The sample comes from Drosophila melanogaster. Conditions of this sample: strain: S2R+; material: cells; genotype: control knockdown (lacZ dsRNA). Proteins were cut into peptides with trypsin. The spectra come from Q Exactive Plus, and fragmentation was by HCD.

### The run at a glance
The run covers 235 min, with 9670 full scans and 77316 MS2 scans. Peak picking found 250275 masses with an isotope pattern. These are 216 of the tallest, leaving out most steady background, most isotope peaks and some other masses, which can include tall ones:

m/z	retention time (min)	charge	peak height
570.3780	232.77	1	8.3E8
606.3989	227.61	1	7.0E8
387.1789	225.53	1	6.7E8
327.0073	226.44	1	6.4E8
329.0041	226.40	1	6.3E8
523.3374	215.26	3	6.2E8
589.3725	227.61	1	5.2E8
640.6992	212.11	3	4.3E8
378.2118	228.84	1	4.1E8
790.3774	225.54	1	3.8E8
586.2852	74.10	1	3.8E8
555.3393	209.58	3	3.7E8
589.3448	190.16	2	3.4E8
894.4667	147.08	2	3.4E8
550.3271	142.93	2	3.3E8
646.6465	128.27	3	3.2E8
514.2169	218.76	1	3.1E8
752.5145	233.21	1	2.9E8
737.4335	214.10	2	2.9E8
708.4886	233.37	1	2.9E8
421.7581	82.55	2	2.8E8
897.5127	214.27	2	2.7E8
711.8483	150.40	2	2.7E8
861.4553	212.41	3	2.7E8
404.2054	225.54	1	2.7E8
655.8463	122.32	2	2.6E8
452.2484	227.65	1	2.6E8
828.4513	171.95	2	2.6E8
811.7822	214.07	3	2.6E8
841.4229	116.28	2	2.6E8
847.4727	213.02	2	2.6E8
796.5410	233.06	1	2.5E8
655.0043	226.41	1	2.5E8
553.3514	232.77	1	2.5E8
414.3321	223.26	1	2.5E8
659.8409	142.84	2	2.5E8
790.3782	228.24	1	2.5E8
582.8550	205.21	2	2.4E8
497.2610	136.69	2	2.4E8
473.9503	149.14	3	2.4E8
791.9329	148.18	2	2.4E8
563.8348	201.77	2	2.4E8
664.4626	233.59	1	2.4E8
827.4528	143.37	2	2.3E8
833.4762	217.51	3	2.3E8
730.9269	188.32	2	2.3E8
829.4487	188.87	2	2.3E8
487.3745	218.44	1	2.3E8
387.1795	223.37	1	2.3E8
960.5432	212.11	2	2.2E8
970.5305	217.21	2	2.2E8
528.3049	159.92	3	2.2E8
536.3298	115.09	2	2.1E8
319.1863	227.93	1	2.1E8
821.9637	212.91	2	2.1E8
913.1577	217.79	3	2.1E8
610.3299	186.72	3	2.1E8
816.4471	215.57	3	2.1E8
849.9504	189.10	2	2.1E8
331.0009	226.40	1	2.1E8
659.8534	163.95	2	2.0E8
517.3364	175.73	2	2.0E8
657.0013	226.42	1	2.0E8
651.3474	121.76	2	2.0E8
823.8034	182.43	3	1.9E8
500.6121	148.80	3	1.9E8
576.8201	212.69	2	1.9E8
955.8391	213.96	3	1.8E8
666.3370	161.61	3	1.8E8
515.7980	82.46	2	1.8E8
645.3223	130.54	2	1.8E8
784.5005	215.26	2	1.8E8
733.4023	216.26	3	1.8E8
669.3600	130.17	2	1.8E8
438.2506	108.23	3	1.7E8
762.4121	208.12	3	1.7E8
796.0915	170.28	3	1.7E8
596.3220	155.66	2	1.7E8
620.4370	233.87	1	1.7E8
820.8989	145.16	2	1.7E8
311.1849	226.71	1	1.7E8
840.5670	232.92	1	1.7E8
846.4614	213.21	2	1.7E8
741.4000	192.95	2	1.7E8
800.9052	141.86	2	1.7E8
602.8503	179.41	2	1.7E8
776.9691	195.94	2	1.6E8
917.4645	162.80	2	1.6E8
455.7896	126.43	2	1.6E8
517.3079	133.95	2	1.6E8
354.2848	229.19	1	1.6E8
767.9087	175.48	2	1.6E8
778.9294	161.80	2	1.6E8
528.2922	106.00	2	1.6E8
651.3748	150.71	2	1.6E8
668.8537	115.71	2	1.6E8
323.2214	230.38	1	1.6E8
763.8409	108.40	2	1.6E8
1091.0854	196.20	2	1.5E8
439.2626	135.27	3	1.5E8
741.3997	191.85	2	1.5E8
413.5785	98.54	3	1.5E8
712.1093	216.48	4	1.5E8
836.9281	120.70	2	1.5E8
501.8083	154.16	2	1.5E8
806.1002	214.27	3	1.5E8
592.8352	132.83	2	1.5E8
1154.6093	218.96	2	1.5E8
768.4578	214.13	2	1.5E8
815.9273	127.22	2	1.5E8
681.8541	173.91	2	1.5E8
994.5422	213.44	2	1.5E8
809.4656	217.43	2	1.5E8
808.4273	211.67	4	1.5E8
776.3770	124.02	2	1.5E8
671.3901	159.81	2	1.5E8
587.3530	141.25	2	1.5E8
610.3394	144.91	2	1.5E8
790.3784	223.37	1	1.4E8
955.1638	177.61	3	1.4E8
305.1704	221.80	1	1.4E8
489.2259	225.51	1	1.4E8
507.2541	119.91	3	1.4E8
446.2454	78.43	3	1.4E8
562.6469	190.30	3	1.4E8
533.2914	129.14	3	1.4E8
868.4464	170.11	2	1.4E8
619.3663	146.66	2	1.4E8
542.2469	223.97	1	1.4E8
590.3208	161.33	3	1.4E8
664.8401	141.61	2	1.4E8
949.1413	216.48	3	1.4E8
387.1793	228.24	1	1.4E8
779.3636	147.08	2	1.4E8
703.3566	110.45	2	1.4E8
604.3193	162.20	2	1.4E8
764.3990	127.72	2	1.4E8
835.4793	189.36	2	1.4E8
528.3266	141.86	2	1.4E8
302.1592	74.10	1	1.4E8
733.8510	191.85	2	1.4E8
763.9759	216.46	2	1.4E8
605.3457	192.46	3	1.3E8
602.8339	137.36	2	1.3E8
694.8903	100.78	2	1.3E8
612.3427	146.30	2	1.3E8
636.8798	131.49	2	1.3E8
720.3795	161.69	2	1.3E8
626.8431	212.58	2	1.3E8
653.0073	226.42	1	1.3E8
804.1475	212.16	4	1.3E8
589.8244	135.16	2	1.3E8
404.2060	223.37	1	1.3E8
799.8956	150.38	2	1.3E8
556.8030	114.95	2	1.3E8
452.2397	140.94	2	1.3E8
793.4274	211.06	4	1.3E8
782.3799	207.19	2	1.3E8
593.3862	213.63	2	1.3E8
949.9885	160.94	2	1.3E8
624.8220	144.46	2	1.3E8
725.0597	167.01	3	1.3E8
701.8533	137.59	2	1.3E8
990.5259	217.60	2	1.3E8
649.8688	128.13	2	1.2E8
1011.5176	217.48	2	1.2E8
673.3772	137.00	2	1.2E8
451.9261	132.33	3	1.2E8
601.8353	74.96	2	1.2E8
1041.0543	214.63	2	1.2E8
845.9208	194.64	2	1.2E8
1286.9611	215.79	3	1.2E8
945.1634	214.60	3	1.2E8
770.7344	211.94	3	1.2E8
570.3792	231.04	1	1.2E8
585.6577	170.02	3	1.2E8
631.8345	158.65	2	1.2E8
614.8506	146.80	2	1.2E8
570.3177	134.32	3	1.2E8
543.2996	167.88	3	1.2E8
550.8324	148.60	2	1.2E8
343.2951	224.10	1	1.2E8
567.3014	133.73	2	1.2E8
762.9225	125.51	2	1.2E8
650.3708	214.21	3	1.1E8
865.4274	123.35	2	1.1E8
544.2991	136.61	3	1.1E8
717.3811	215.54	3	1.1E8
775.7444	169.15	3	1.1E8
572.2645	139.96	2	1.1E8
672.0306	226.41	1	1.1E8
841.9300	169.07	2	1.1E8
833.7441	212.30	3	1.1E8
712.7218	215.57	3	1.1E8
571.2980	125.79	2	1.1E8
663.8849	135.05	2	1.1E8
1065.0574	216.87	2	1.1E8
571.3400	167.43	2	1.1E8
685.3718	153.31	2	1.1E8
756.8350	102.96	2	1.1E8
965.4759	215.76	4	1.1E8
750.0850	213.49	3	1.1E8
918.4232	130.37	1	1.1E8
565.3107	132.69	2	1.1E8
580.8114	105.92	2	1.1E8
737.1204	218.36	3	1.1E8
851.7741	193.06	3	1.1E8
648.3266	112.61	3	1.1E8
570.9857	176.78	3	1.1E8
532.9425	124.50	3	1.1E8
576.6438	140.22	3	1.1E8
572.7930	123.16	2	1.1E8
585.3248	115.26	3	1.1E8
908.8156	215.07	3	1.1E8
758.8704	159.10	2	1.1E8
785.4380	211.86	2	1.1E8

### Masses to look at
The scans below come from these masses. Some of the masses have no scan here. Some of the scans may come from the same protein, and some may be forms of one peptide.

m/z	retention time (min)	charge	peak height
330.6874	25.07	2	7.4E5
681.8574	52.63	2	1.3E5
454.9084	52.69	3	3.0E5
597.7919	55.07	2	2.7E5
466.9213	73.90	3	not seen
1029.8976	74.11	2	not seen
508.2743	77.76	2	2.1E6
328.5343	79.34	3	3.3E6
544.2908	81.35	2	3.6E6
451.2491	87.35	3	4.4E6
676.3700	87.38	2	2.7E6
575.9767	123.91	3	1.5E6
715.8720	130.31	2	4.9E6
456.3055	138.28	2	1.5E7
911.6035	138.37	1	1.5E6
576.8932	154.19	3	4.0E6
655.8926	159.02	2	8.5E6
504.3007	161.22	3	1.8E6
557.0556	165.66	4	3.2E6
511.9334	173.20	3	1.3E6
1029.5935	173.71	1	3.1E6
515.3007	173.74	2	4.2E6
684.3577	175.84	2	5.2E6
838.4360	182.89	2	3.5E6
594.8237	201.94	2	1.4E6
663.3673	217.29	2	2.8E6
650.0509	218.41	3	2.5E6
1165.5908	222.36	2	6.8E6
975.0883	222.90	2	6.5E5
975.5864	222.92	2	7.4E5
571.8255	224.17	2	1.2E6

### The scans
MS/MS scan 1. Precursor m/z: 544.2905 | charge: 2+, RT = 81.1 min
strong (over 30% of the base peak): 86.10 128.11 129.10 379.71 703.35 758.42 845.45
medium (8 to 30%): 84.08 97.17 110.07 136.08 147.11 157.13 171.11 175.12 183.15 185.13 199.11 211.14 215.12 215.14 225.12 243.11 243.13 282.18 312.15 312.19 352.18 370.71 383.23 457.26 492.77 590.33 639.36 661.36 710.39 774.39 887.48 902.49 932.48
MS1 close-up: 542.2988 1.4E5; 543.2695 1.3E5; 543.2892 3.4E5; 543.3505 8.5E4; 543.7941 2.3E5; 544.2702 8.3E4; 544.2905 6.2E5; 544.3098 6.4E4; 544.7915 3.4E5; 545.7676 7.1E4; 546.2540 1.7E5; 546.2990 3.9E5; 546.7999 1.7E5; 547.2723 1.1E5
Putative IDs:
1. TPLAPM(+15.99)IGNR via the M+2 peak, probability 90%
From: LD37974p (PIG-U, Q9VLK0)
Identified fragments:
imm(L/I)	86.10
a(2)	171.11
y(1)	175.12
b(2)	199.11
int(PLA)	282.18
b(3)	312.19
y(6)(2+)	352.18
b(4)	383.23
y(9)(2+)	492.77
y(6)-64	639.36
y(6)	703.35
y(7)-64	710.39
y(7)	774.39
y(8)	887.48

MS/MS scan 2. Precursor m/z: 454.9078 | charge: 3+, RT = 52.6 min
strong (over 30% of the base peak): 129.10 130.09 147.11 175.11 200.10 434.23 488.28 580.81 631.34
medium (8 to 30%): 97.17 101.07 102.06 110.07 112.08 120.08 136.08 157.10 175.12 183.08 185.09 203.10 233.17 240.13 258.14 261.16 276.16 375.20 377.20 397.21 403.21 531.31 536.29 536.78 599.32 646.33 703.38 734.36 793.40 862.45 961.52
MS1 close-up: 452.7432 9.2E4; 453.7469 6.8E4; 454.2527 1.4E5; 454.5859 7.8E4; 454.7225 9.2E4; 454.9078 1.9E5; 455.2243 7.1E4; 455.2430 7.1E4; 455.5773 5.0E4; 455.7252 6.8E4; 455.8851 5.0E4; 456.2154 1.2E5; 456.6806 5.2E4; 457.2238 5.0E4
Putative IDs:
1. TTAQVKDELTEK, probability 99%
From: Peroxisomal ATPase PEX1 (Pex1, Q9Y090)
Identified fragments:
imm(Q)	101.07
imm(E)	102.06
y(1)-18	129.10
y(1)-17	130.09
y(1)	147.11
a(2)	175.11
b(2)-18	185.09
int(AQ)	200.10
b(2)	203.10
y(2)-18	258.14
y(2)	276.16
y(3)	377.20
y(9)-18(2+)	536.29
y(9)-17(2+)	536.78
y(10)(2+)	580.81
y(11)(2+)	631.34
y(6)	734.36
y(7)	862.45
y(8)	961.52

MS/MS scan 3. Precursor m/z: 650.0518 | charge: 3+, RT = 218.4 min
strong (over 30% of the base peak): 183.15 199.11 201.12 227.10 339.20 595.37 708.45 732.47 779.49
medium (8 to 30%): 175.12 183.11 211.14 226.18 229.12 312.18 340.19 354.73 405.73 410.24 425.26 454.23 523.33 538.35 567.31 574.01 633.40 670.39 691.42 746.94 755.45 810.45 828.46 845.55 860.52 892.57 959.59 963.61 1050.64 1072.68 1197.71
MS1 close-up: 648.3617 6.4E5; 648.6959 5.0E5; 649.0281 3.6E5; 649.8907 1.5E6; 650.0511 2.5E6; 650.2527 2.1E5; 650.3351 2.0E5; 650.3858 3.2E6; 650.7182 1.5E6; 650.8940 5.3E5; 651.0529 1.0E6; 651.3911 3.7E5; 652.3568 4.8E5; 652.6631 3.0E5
Putative IDs:
1. EVPIQALFSALALGILHR, probability 99%
From: LP07472p (SKI3, Q6NNB2)
Identified fragments:
y(1)	175.12
int(PI-28)	183.15
a(2)	201.12
int(PI)	211.14
b(2)	229.12
y(2)	312.18
int(PIQ)	339.20
y(6)(2+)	354.73
int(PIQA)	410.24
y(3)	425.26
int(PIQAL)	523.33
y(4)	538.35
b(5)	567.31
y(16)(3+)	574.01
y(5)	595.37
int(PIQALF)	670.39
y(13)(2+)	691.42
y(6)	708.45
y(14)-17(2+)	746.94
y(14)(2+)	755.45
y(7)	779.49
y(16)(2+)	860.52
y(8)	892.57
y(9)	963.61
y(10)	1050.64
y(11)	1197.71

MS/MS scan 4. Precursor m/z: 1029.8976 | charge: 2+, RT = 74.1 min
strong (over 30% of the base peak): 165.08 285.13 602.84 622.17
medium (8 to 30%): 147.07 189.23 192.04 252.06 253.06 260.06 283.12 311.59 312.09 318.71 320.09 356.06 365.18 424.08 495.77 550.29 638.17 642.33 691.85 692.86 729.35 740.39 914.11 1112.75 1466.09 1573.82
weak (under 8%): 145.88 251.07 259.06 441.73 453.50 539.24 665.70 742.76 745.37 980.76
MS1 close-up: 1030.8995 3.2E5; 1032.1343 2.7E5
Putative IDs: none found

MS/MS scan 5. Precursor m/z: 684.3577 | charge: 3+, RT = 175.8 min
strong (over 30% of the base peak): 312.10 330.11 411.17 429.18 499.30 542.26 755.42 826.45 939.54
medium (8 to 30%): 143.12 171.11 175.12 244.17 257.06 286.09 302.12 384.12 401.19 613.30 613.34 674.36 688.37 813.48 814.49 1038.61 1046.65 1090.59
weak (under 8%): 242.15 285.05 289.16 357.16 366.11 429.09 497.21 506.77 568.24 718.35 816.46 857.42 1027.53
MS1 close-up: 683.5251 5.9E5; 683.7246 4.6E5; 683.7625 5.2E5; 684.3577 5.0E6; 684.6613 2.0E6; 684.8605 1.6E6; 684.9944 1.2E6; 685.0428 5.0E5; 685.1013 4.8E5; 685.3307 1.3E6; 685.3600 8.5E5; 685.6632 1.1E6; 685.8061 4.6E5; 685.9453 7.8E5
Putative IDs: no confident match

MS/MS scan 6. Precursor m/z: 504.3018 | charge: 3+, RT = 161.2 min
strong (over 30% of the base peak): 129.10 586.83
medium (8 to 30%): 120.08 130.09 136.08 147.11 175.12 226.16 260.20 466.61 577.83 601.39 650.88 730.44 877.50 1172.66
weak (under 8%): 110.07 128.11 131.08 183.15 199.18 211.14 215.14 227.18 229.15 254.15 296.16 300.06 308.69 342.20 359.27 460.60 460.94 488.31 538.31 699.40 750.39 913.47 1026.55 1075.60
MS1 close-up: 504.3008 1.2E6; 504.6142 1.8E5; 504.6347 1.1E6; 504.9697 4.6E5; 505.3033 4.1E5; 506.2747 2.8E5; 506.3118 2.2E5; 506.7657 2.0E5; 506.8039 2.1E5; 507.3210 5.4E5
Putative IDs:
1. LPKPPTFEIEVIK, probability 99%
From: Uncharacterized protein, isoform C (Dmel\CG15160, X2JAA3)
Identified fragments:
imm(F)	120.08
y(1)-18	129.10
y(1)-17	130.09
y(1)	147.11
a(2)	183.15
b(2)	211.14
int(PK)	226.16
y(2)	260.20
int(PPT)	296.16
b(6)-18(2+)	308.69
int(IEV)	342.20
y(3)	359.27
y(12)(3+)	466.61
y(4)	488.31
y(9)(2+)	538.31
y(10)-18(2+)	577.83
y(10)(2+)	586.83
y(5)	601.39
y(11)(2+)	650.88
y(12)(2+)	699.40
y(6)	730.44
y(7)	877.50
y(9)	1075.60
y(10)	1172.66

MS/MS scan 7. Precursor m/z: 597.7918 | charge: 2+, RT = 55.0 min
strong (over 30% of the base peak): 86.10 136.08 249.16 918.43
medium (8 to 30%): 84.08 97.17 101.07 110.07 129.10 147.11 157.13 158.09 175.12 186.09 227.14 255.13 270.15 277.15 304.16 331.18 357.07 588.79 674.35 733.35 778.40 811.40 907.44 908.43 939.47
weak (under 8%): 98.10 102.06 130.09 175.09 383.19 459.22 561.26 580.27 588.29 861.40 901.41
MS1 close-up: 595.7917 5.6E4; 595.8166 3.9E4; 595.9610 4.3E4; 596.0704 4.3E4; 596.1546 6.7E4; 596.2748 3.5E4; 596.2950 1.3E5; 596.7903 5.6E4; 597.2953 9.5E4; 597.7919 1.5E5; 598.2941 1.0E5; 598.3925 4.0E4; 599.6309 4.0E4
Putative IDs:
1. YIGQSEENVR, probability 90%
From: Peroxisomal ATPase PEX1 (Pex1, Q9Y090)
Identified fragments:
imm(L/I)	86.10
imm(Q)	101.07
imm(E)	102.06
imm(Y)	136.08
y(1)-17	158.09
y(1)	175.12
int(GQ)	186.09
a(2)	249.16
b(2)	277.15
parent-18(2+)	588.79
y(6)	733.35
y(7)	861.40
y(8)-17	901.41
y(8)	918.43

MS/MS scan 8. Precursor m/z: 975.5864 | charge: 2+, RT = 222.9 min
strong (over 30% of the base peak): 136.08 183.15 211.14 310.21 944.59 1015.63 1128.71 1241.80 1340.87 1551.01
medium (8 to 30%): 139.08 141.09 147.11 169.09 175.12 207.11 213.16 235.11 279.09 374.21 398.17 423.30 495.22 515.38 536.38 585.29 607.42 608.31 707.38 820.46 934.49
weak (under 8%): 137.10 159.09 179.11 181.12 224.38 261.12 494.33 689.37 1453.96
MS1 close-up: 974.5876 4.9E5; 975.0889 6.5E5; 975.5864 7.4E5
Putative IDs:
1. SFYPIVLIAPLLLVFSR via the M+2 peak, probability 99%
From: LD37974p (PIG-U, Q9VLK0)
Identified fragments:
imm(Y)	136.08
y(1)	175.12
int(PI-28)	183.15
a(2)	207.11
int(PI)	211.14
int(IV)	213.16
b(2)	235.11
int(YP)	261.12
int(PIV)	310.21
int(YPI)	374.21
b(3)	398.17
int(PIVL)	423.30
b(4)	495.22
int(PIVLI)	536.38
int(PIVLIA)	607.42
b(5)	608.31
b(6)-18	689.37
b(6)	707.38
b(7)	820.46
y(8)	944.59
y(9)	1015.63
y(10)	1128.71
y(11)	1241.80
y(12)	1340.87
y(13)	1453.96
y(14)	1551.01

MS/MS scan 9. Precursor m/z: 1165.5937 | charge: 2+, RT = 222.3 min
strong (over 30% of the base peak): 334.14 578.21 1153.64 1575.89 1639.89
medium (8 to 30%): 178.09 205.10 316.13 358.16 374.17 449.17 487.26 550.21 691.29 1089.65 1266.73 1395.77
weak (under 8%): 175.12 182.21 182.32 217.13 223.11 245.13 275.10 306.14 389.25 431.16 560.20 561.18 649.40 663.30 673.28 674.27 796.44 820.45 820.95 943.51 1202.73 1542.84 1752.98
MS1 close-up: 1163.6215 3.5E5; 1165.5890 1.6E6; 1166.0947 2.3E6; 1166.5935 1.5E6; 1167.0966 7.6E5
Putative IDs: no peptide assigned

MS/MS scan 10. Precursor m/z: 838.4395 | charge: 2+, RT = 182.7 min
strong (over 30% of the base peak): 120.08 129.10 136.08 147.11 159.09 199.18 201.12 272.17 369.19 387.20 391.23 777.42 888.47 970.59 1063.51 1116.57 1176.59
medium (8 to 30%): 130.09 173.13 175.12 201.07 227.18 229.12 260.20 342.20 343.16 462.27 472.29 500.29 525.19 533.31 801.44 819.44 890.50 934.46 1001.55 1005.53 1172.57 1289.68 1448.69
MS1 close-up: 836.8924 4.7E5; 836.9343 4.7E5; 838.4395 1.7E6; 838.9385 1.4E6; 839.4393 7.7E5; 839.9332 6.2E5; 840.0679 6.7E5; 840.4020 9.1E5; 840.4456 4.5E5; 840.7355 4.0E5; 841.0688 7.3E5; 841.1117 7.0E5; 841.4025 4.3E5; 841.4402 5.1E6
Putative IDs:
1. LSWIIEDQSAAAPFK, probability 99%
From: Lambik (lbk, A1ZAB1)
Identified fragments:
imm(F)	120.08
y(1)-18	129.10
y(1)-17	130.09
y(1)	147.11
imm(W)	159.09
a(2)	173.13
int(II-28)	199.18
b(2)	201.12
int(II)	227.18
b(3)-18	369.19
b(3)	387.20
y(3)	391.23
y(4)	462.27
a(4)	472.29
b(4)	500.29
y(5)	533.31
y(8)	819.44
y(9)	934.46
y(10)	1063.51
y(11)	1176.59
y(12)	1289.68

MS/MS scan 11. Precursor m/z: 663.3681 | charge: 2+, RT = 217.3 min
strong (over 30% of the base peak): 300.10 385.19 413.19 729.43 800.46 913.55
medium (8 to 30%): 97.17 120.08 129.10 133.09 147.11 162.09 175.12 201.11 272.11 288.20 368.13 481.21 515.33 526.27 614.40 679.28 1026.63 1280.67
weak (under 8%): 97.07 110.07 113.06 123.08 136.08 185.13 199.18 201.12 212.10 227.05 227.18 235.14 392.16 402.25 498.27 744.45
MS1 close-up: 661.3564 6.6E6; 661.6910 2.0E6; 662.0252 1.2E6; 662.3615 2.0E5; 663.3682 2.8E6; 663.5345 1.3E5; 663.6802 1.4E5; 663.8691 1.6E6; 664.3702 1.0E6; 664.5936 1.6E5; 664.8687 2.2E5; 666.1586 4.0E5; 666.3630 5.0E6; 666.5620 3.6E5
Putative IDs:
1. C(+125.05)ALIADVLNLR, probability 99%
From: Peroxisomal ATPase PEX1 (Pex1, Q9Y090)
Identified fragments:
y(1)	175.12
int(AL)	185.13
int(LI-28)	199.18
int(LI)	227.18
a(2)	272.11
y(2)	288.20
b(2)	300.10
a(3)	385.19
y(3)	402.25
b(3)	413.19
a(4)	498.27
y(4)	515.33
b(4)	526.27
y(5)	614.40
y(6)	729.43
y(7)	800.46
y(8)	913.55
y(9)	1026.63

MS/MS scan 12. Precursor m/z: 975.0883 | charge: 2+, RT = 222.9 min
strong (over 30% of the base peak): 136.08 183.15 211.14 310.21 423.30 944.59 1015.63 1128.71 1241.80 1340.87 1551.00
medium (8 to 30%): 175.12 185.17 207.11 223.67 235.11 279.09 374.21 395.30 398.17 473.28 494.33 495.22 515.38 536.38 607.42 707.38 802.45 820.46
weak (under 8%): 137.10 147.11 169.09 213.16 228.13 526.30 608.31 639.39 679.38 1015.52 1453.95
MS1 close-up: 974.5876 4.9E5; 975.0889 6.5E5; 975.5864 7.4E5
Putative IDs:
1. SFYPIVLIAPLLLVFSR via the M+1 peak, probability 99%
From: LD37974p (PIG-U, Q9VLK0)
Identified fragments:
imm(Y)	136.08
y(1)	175.12
int(PI-28)	183.15
int(IV-28)	185.17
a(2)	207.11
int(PI)	211.14
int(IV)	213.16
b(2)	235.11
int(PIV)	310.21
int(YPI)	374.21
b(3)	398.17
int(PIVL)	423.30
int(YPIV)	473.28
b(4)	495.22
int(PIVLI)	536.38
int(PIVLIA)	607.42
b(5)	608.31
a(6)	679.38
b(6)	707.38
b(7)-18	802.45
b(7)	820.46
y(8)	944.59
y(9)	1015.63
y(10)	1128.71
y(11)	1241.80
y(12)	1340.87
y(13)	1453.95
y(14)	1551.00

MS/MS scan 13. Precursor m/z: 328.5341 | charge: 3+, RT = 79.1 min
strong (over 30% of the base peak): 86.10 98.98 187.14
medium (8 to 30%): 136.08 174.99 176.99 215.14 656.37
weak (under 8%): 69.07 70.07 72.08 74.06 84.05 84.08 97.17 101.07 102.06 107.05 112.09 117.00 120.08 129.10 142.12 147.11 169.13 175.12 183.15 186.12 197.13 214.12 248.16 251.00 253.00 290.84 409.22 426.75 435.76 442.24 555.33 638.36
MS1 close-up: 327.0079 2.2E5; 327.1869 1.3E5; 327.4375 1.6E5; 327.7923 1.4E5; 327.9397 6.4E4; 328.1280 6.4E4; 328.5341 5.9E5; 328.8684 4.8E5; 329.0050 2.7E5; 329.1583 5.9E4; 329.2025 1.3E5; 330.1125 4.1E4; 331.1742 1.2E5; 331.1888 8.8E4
Putative IDs:
1. ITLTLGHTK, probability 99%
From: LP07472p (SKI3, Q6NNB2)
Identified fragments:
y(1)(2+)	74.06
imm(K-17)	84.08
imm(L/I)	86.10
y(1)-18	129.10
y(1)	147.11
a(2)	187.14
b(2)-18	197.13
b(2)	215.14
y(2)	248.16
y(8)(3+)	290.84
int(TLGH)	409.22
y(8)-18(2+)	426.75
y(8)(2+)	435.76
y(4)	442.24
y(5)	555.33
y(6)-18	638.36
y(6)	656.37

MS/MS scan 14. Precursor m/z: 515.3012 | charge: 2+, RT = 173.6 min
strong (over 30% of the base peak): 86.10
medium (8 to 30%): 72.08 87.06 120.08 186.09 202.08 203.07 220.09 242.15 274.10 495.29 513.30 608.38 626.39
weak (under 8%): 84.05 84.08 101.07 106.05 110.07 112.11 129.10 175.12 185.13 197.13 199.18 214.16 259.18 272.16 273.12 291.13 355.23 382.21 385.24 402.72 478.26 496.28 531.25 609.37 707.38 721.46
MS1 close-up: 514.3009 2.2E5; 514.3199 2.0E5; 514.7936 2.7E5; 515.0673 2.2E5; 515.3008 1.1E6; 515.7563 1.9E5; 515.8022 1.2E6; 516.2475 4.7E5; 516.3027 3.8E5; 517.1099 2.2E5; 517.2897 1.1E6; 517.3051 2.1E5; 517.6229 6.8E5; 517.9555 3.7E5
Putative IDs:
1. QLLSAIIANS, probability 99%
From: LP07472p (SKI3, Q6NNB2)
Identified fragments:
imm(Q-17)	84.05
imm(L/I)	86.10
imm(N)	87.06
a(1)	101.07
y(1)	106.05
int(AI)	185.13
int(AN)	186.09
y(2)-18	202.08
y(2)-17	203.07
a(2)	214.16
y(2)	220.09
b(2)	242.15
int(LSA)	272.16
y(3)-18	273.12
y(3)-17	274.10
y(3)	291.13
b(3)	355.23
int(LLSA)	385.24
b(5)-18	495.29
b(5)-17	496.28
b(5)	513.30
b(6)-18	608.38
b(6)	626.39
b(7)-18	721.46

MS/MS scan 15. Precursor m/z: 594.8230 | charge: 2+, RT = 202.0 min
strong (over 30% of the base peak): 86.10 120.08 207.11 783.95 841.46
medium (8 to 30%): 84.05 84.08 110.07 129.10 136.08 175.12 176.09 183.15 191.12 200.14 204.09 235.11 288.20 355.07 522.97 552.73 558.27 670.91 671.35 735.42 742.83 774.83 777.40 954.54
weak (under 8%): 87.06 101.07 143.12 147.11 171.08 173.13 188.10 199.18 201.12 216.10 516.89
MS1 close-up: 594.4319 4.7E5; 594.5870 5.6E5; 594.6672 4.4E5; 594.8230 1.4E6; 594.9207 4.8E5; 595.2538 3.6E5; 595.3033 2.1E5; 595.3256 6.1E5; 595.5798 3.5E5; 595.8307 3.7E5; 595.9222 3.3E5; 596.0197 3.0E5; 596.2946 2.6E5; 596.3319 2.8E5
Putative IDs:
1. SFLGLLGYYR, probability 99%
From: RNA-directed DNA polymerase (pol, O46115)
Identified fragments:
imm(L/I)	86.10
imm(F)	120.08
imm(Y)	136.08
y(1)	175.12
a(2)	207.11
b(2)	235.11
y(4)	558.27
y(5)	671.35
y(7)	841.46
y(8)	954.54

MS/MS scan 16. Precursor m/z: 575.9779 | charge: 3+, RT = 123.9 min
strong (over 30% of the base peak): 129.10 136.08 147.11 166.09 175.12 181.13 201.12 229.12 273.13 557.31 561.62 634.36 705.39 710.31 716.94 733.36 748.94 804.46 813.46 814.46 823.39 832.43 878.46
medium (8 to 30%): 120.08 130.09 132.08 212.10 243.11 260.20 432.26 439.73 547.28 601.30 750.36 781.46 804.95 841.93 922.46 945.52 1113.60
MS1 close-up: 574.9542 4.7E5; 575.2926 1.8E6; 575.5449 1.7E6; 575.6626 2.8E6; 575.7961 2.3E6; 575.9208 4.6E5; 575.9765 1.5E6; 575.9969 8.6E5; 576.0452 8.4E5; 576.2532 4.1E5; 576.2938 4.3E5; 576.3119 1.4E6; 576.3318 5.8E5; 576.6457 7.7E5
Putative IDs:
1. IDHNTELVVAPNLYK, probability 98%
From: Peroxisomal ATPase PEX1 (Pex1, Q9Y090)
Identified fragments:
y(1)-18	129.10
y(1)-17	130.09
imm(Y)	136.08
y(1)	147.11
a(2)	201.12
b(2)	229.12
y(5)	634.36
y(6)	705.39
b(6)	710.31
y(7)	804.46
b(7)	823.39
b(8)	922.46
Probable second peptide in the scan: NQM(+15.99)ILPDDKNPAIVWDKER [z=4] - y(1) 175.12, b(2) 243.11, y(3) 432.26, y(4) 547.28, y(5) 733.36, y(6) 832.43, y(7) 945.52, y(9) 1113.60

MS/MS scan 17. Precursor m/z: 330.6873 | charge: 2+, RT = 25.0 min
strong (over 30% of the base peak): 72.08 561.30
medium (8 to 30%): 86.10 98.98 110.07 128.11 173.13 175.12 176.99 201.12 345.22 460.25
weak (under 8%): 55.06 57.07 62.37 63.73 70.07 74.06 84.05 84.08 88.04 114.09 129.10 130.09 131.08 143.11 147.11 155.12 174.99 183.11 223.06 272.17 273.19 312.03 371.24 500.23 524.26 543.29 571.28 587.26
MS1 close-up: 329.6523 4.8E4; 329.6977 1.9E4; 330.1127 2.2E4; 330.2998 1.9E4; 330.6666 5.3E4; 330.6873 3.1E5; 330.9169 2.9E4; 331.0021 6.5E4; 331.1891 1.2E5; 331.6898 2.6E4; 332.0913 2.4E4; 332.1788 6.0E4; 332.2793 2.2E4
Putative IDs: no confident match

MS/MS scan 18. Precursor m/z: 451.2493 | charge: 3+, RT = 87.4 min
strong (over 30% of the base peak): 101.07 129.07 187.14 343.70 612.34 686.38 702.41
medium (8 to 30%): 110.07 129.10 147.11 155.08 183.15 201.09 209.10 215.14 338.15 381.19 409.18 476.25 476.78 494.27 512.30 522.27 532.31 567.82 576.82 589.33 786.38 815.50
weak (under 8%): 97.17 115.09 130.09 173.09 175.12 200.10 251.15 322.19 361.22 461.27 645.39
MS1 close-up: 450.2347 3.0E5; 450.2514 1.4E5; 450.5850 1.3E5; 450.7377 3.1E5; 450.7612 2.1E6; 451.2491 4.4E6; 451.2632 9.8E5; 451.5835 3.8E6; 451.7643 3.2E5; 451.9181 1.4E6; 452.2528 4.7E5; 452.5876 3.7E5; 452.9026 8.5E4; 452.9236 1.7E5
Putative IDs:
1. GAAEAHIGIANSLK, probability 99%
From: LP07472p (SKI3, Q6NNB2)
Identified fragments:
a(2)	101.07
imm(H)	110.07
b(2)	129.07
y(1)-18	129.10
y(1)-17	130.09
y(1)	147.11
int(AE-28)	173.09
b(3)	200.10
int(AE)	201.09
int(AH)	209.10
int(HI)	251.15
int(AHI)	322.19
int(EAH)	338.15
int(AEAH)	409.18
y(4)	461.27
y(9)(2+)	476.78
y(10)(2+)	512.30
y(5)	532.31
y(11)-18(2+)	567.82
y(11)(2+)	576.82
y(12)(2+)	612.34
y(6)	645.39
y(7)	702.41
y(8)	815.50

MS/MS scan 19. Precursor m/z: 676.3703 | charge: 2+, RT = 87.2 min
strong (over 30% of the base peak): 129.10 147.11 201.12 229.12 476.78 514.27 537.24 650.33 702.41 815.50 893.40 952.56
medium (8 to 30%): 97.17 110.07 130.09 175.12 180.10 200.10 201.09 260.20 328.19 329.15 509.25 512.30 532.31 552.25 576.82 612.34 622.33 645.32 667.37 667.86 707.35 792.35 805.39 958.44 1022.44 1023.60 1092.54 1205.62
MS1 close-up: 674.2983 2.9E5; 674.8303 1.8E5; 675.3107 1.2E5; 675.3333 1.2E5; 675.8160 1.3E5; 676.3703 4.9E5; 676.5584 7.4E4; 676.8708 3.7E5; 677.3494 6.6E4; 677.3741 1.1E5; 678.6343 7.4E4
Same neutral mass as scan 18, at another charge and at about the same time. The peaks in common include scan 18's y(1), y(5), y(7), y(8), y(9)(2+), y(10)(2+), y(11)(2+) and y(12)(2+).
Putative IDs:
1. GAAEAHIGIANSLK, probability 99%
From: LP07472p (SKI3, Q6NNB2)
Identified fragments:
imm(H)	110.07
y(1)-18	129.10
y(1)-17	130.09
y(1)	147.11
b(3)	200.10
int(AE)	201.09
int(SL)	201.12
y(2)	260.20
b(4)	329.15
y(9)(2+)	476.78
a(6)	509.25
y(10)(2+)	512.30
y(5)	532.31
b(6)	537.24
y(11)(2+)	576.82
y(12)(2+)	612.34
a(7)	622.33
b(7)	650.33
parent-18(2+)	667.37
parent-17(2+)	667.86
y(7)	702.41
b(8)	707.35
y(8)	815.50
y(9)	952.56
y(10)	1023.60
b(12)	1092.54
b(13)	1205.62

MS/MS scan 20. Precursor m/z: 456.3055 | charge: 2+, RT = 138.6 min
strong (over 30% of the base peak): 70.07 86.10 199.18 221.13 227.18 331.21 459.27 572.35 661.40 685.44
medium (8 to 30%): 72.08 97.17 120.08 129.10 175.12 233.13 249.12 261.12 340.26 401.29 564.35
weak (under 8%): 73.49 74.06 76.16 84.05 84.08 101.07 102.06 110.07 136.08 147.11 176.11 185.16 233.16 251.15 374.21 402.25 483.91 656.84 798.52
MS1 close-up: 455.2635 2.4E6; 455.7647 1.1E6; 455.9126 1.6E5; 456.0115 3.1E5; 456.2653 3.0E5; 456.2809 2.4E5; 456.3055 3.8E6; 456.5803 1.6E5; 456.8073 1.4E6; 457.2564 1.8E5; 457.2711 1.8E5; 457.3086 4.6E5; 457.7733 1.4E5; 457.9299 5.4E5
Putative IDs:
1. LLLLGGAVR, probability 95%
From: LD37974p (PIG-U, Q9VLK0)
Identified fragments:
imm(V)	72.08
imm(L/I)	86.10
y(1)	175.12
a(2)	199.18
b(2)	227.18
b(3)	340.26
y(4)	402.25
y(5)	459.27
y(6)	572.35
y(7)	685.44
y(8)	798.52

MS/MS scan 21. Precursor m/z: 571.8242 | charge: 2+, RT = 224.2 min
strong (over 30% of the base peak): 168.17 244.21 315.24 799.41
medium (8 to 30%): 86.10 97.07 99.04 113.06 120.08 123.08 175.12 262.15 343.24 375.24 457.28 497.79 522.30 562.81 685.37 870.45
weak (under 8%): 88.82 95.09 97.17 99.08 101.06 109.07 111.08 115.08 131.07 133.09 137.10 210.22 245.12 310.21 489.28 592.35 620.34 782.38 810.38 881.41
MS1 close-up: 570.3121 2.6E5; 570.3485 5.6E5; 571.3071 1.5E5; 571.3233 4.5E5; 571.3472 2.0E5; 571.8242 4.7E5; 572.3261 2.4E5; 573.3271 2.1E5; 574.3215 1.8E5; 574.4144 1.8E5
Putative IDs: unknown

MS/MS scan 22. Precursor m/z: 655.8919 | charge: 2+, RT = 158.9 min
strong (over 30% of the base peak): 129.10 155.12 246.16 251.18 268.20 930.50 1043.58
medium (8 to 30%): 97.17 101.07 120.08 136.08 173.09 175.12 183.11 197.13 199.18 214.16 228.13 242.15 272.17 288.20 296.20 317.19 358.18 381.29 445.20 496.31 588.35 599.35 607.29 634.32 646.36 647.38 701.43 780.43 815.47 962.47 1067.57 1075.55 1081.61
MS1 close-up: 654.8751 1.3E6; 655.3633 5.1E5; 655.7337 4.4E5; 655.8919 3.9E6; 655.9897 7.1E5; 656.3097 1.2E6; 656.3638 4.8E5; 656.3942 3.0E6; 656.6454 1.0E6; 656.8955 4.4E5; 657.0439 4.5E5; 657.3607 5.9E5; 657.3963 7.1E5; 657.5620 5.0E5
Putative IDs: no peptide assigned

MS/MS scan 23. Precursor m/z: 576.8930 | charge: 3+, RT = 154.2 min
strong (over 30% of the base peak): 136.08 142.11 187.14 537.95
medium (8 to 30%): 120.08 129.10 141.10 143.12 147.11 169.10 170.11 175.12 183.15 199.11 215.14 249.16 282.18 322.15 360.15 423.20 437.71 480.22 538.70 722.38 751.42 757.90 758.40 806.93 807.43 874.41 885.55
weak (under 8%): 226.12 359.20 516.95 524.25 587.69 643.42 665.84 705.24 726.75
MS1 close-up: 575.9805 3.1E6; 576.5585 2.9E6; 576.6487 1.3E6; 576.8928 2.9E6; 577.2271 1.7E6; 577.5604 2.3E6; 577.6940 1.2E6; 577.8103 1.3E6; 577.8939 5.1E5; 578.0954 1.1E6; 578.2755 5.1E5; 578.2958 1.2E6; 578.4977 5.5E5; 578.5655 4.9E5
Putative IDs: none found

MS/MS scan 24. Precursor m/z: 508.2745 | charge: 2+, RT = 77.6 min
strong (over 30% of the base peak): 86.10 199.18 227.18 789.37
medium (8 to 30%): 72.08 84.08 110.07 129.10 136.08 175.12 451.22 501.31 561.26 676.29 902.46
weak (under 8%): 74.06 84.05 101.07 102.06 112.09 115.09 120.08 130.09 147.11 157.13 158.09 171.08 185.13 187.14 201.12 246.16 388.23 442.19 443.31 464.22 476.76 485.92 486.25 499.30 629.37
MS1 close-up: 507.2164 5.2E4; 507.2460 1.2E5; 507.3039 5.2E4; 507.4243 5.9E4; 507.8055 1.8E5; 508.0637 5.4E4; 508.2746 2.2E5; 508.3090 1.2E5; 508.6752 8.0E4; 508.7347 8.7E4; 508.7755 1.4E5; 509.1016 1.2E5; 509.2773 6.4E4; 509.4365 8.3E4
Putative IDs:
1. ILIDGEEAR, probability 99%
From: LD37974p (PIG-U, Q9VLK0)
Identified fragments:
imm(E-18)	84.05
imm(L/I)	86.10
imm(E)	102.06
imm(R-17)	112.09
y(1)-17	158.09
y(1)	175.12
a(2)	199.18
b(2)	227.18
y(2)	246.16
y(5)	561.26
y(6)	676.29
y(7)	789.37
y(8)	902.46

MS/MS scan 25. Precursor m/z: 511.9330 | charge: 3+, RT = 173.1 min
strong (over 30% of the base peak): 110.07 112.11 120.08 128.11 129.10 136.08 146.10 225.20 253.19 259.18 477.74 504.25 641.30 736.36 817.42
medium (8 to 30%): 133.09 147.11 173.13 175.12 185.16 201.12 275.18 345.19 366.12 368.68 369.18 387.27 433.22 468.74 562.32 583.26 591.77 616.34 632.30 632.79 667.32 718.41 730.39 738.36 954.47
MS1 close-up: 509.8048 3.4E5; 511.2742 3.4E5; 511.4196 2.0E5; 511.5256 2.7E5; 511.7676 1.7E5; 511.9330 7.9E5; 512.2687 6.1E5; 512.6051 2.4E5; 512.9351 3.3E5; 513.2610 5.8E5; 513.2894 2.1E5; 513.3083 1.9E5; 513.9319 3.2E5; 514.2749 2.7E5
Putative IDs: no reliable match

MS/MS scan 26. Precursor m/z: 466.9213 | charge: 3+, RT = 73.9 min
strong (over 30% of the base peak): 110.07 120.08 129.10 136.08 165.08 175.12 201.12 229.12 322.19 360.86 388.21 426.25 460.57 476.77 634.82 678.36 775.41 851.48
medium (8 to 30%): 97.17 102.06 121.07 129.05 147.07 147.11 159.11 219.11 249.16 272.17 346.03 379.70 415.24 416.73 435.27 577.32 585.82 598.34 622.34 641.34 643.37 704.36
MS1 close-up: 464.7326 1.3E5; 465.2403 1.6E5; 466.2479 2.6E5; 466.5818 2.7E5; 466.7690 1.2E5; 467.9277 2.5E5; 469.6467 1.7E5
Putative IDs:
1. VEFATPLNSHKR, probability 90%
From: LD37974p (PIG-U, Q9VLK0)
Identified fragments:
imm(E)	102.06
imm(H)	110.07
imm(F)	120.08
y(1)	175.12
a(2)	201.12
b(2)	229.12
y(7)(2+)	426.25
y(8)(2+)	476.77
y(10)(2+)	585.82
y(5)	641.34
y(7)	851.48

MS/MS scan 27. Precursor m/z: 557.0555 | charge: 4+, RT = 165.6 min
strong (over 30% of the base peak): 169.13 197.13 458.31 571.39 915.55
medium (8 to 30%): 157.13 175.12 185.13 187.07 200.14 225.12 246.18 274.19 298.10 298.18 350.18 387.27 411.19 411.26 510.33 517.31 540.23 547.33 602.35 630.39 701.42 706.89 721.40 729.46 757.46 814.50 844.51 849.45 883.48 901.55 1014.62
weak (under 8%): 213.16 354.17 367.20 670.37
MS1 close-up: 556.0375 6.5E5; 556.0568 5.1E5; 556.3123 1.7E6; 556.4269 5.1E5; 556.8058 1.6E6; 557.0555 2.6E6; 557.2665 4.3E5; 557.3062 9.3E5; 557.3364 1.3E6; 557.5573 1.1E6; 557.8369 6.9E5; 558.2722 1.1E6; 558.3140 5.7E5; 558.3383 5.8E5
Putative IDs:
1. SKAHFQLALEHLQSAFLQR via the M+1 peak, probability 90%
From: LP07472p (SKI3, Q6NNB2)
Identified fragments:
y(1)	175.12
b(6)(2+)	350.18
y(9)(3+)	367.20
y(17)(3+)	670.37
y(12)(2+)	706.89
y(6)	721.40
y(7)	849.45
b(8)	883.48

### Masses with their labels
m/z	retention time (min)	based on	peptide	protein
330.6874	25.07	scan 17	no label	-
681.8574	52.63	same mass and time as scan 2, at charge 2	TTAQVKDELTEK	Pex1
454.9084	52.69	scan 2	TTAQVKDELTEK	Pex1
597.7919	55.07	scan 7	YIGQSEENVR	Pex1
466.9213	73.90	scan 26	VEFATPLNSHKR	PIG-U
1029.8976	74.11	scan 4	no label	-
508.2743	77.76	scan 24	ILIDGEEAR	PIG-U
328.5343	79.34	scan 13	ITLTLGHTK	SKI3
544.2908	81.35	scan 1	TPLAPM(+15.99)IGNR via the M+2 peak	PIG-U
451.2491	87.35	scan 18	GAAEAHIGIANSLK	SKI3
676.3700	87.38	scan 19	GAAEAHIGIANSLK	SKI3
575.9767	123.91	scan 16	IDHNTELVVAPNLYK	Pex1
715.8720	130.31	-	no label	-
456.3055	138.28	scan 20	LLLLGGAVR	PIG-U
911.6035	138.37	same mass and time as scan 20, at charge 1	LLLLGGAVR	PIG-U
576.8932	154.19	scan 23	no label	-
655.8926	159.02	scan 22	no label	-
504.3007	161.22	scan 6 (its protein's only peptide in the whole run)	LPKPPTFEIEVIK	Uncharacterized protein, isoform C (X2JAA3) (rests on one peptide)
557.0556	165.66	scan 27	SKAHFQLALEHLQSAFLQR via the M+1 peak	SKI3
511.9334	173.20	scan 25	no label	-
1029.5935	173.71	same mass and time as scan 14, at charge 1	QLLSAIIANS	SKI3
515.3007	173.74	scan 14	QLLSAIIANS	SKI3
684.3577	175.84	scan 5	no label	-
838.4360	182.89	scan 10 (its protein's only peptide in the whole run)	LSWIIEDQSAAAPFK	lbk (rests on one peptide)
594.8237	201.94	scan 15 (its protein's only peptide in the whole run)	SFLGLLGYYR	pol (rests on one peptide)
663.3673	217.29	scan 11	C(+125.05)ALIADVLNLR	Pex1
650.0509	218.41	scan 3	EVPIQALFSALALGILHR	SKI3
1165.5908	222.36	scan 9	no label	-
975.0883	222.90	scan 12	SFYPIVLIAPLLLVFSR via the M+1 peak	PIG-U
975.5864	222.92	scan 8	SFYPIVLIAPLLLVFSR via the M+2 peak	PIG-U
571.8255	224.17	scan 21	no label	-

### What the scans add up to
- Scans 1, 8, 12, 20, 24 and 26: 5 peptides of LD37974p (PIG-U, Q9VLK0). These scans cover residues 8-16, 22-43, 195-211 and 414-422 of its 426 residues.
- Scans 2, 7, 11 and 16: 4 peptides of Peroxisomal ATPase PEX1 (Pex1, Q9Y090). These scans cover residues 83-93, 158-172, 194-205 and 794-803 of its 1006 residues.
- Scans 3, 13, 14, 18, 19 and 27: 5 peptides of LP07472p (SKI3, Q6NNB2). These scans cover residues 618-631, 639-657, 1064-1081, 1168-1176 and 1224-1233 of its 1233 residues.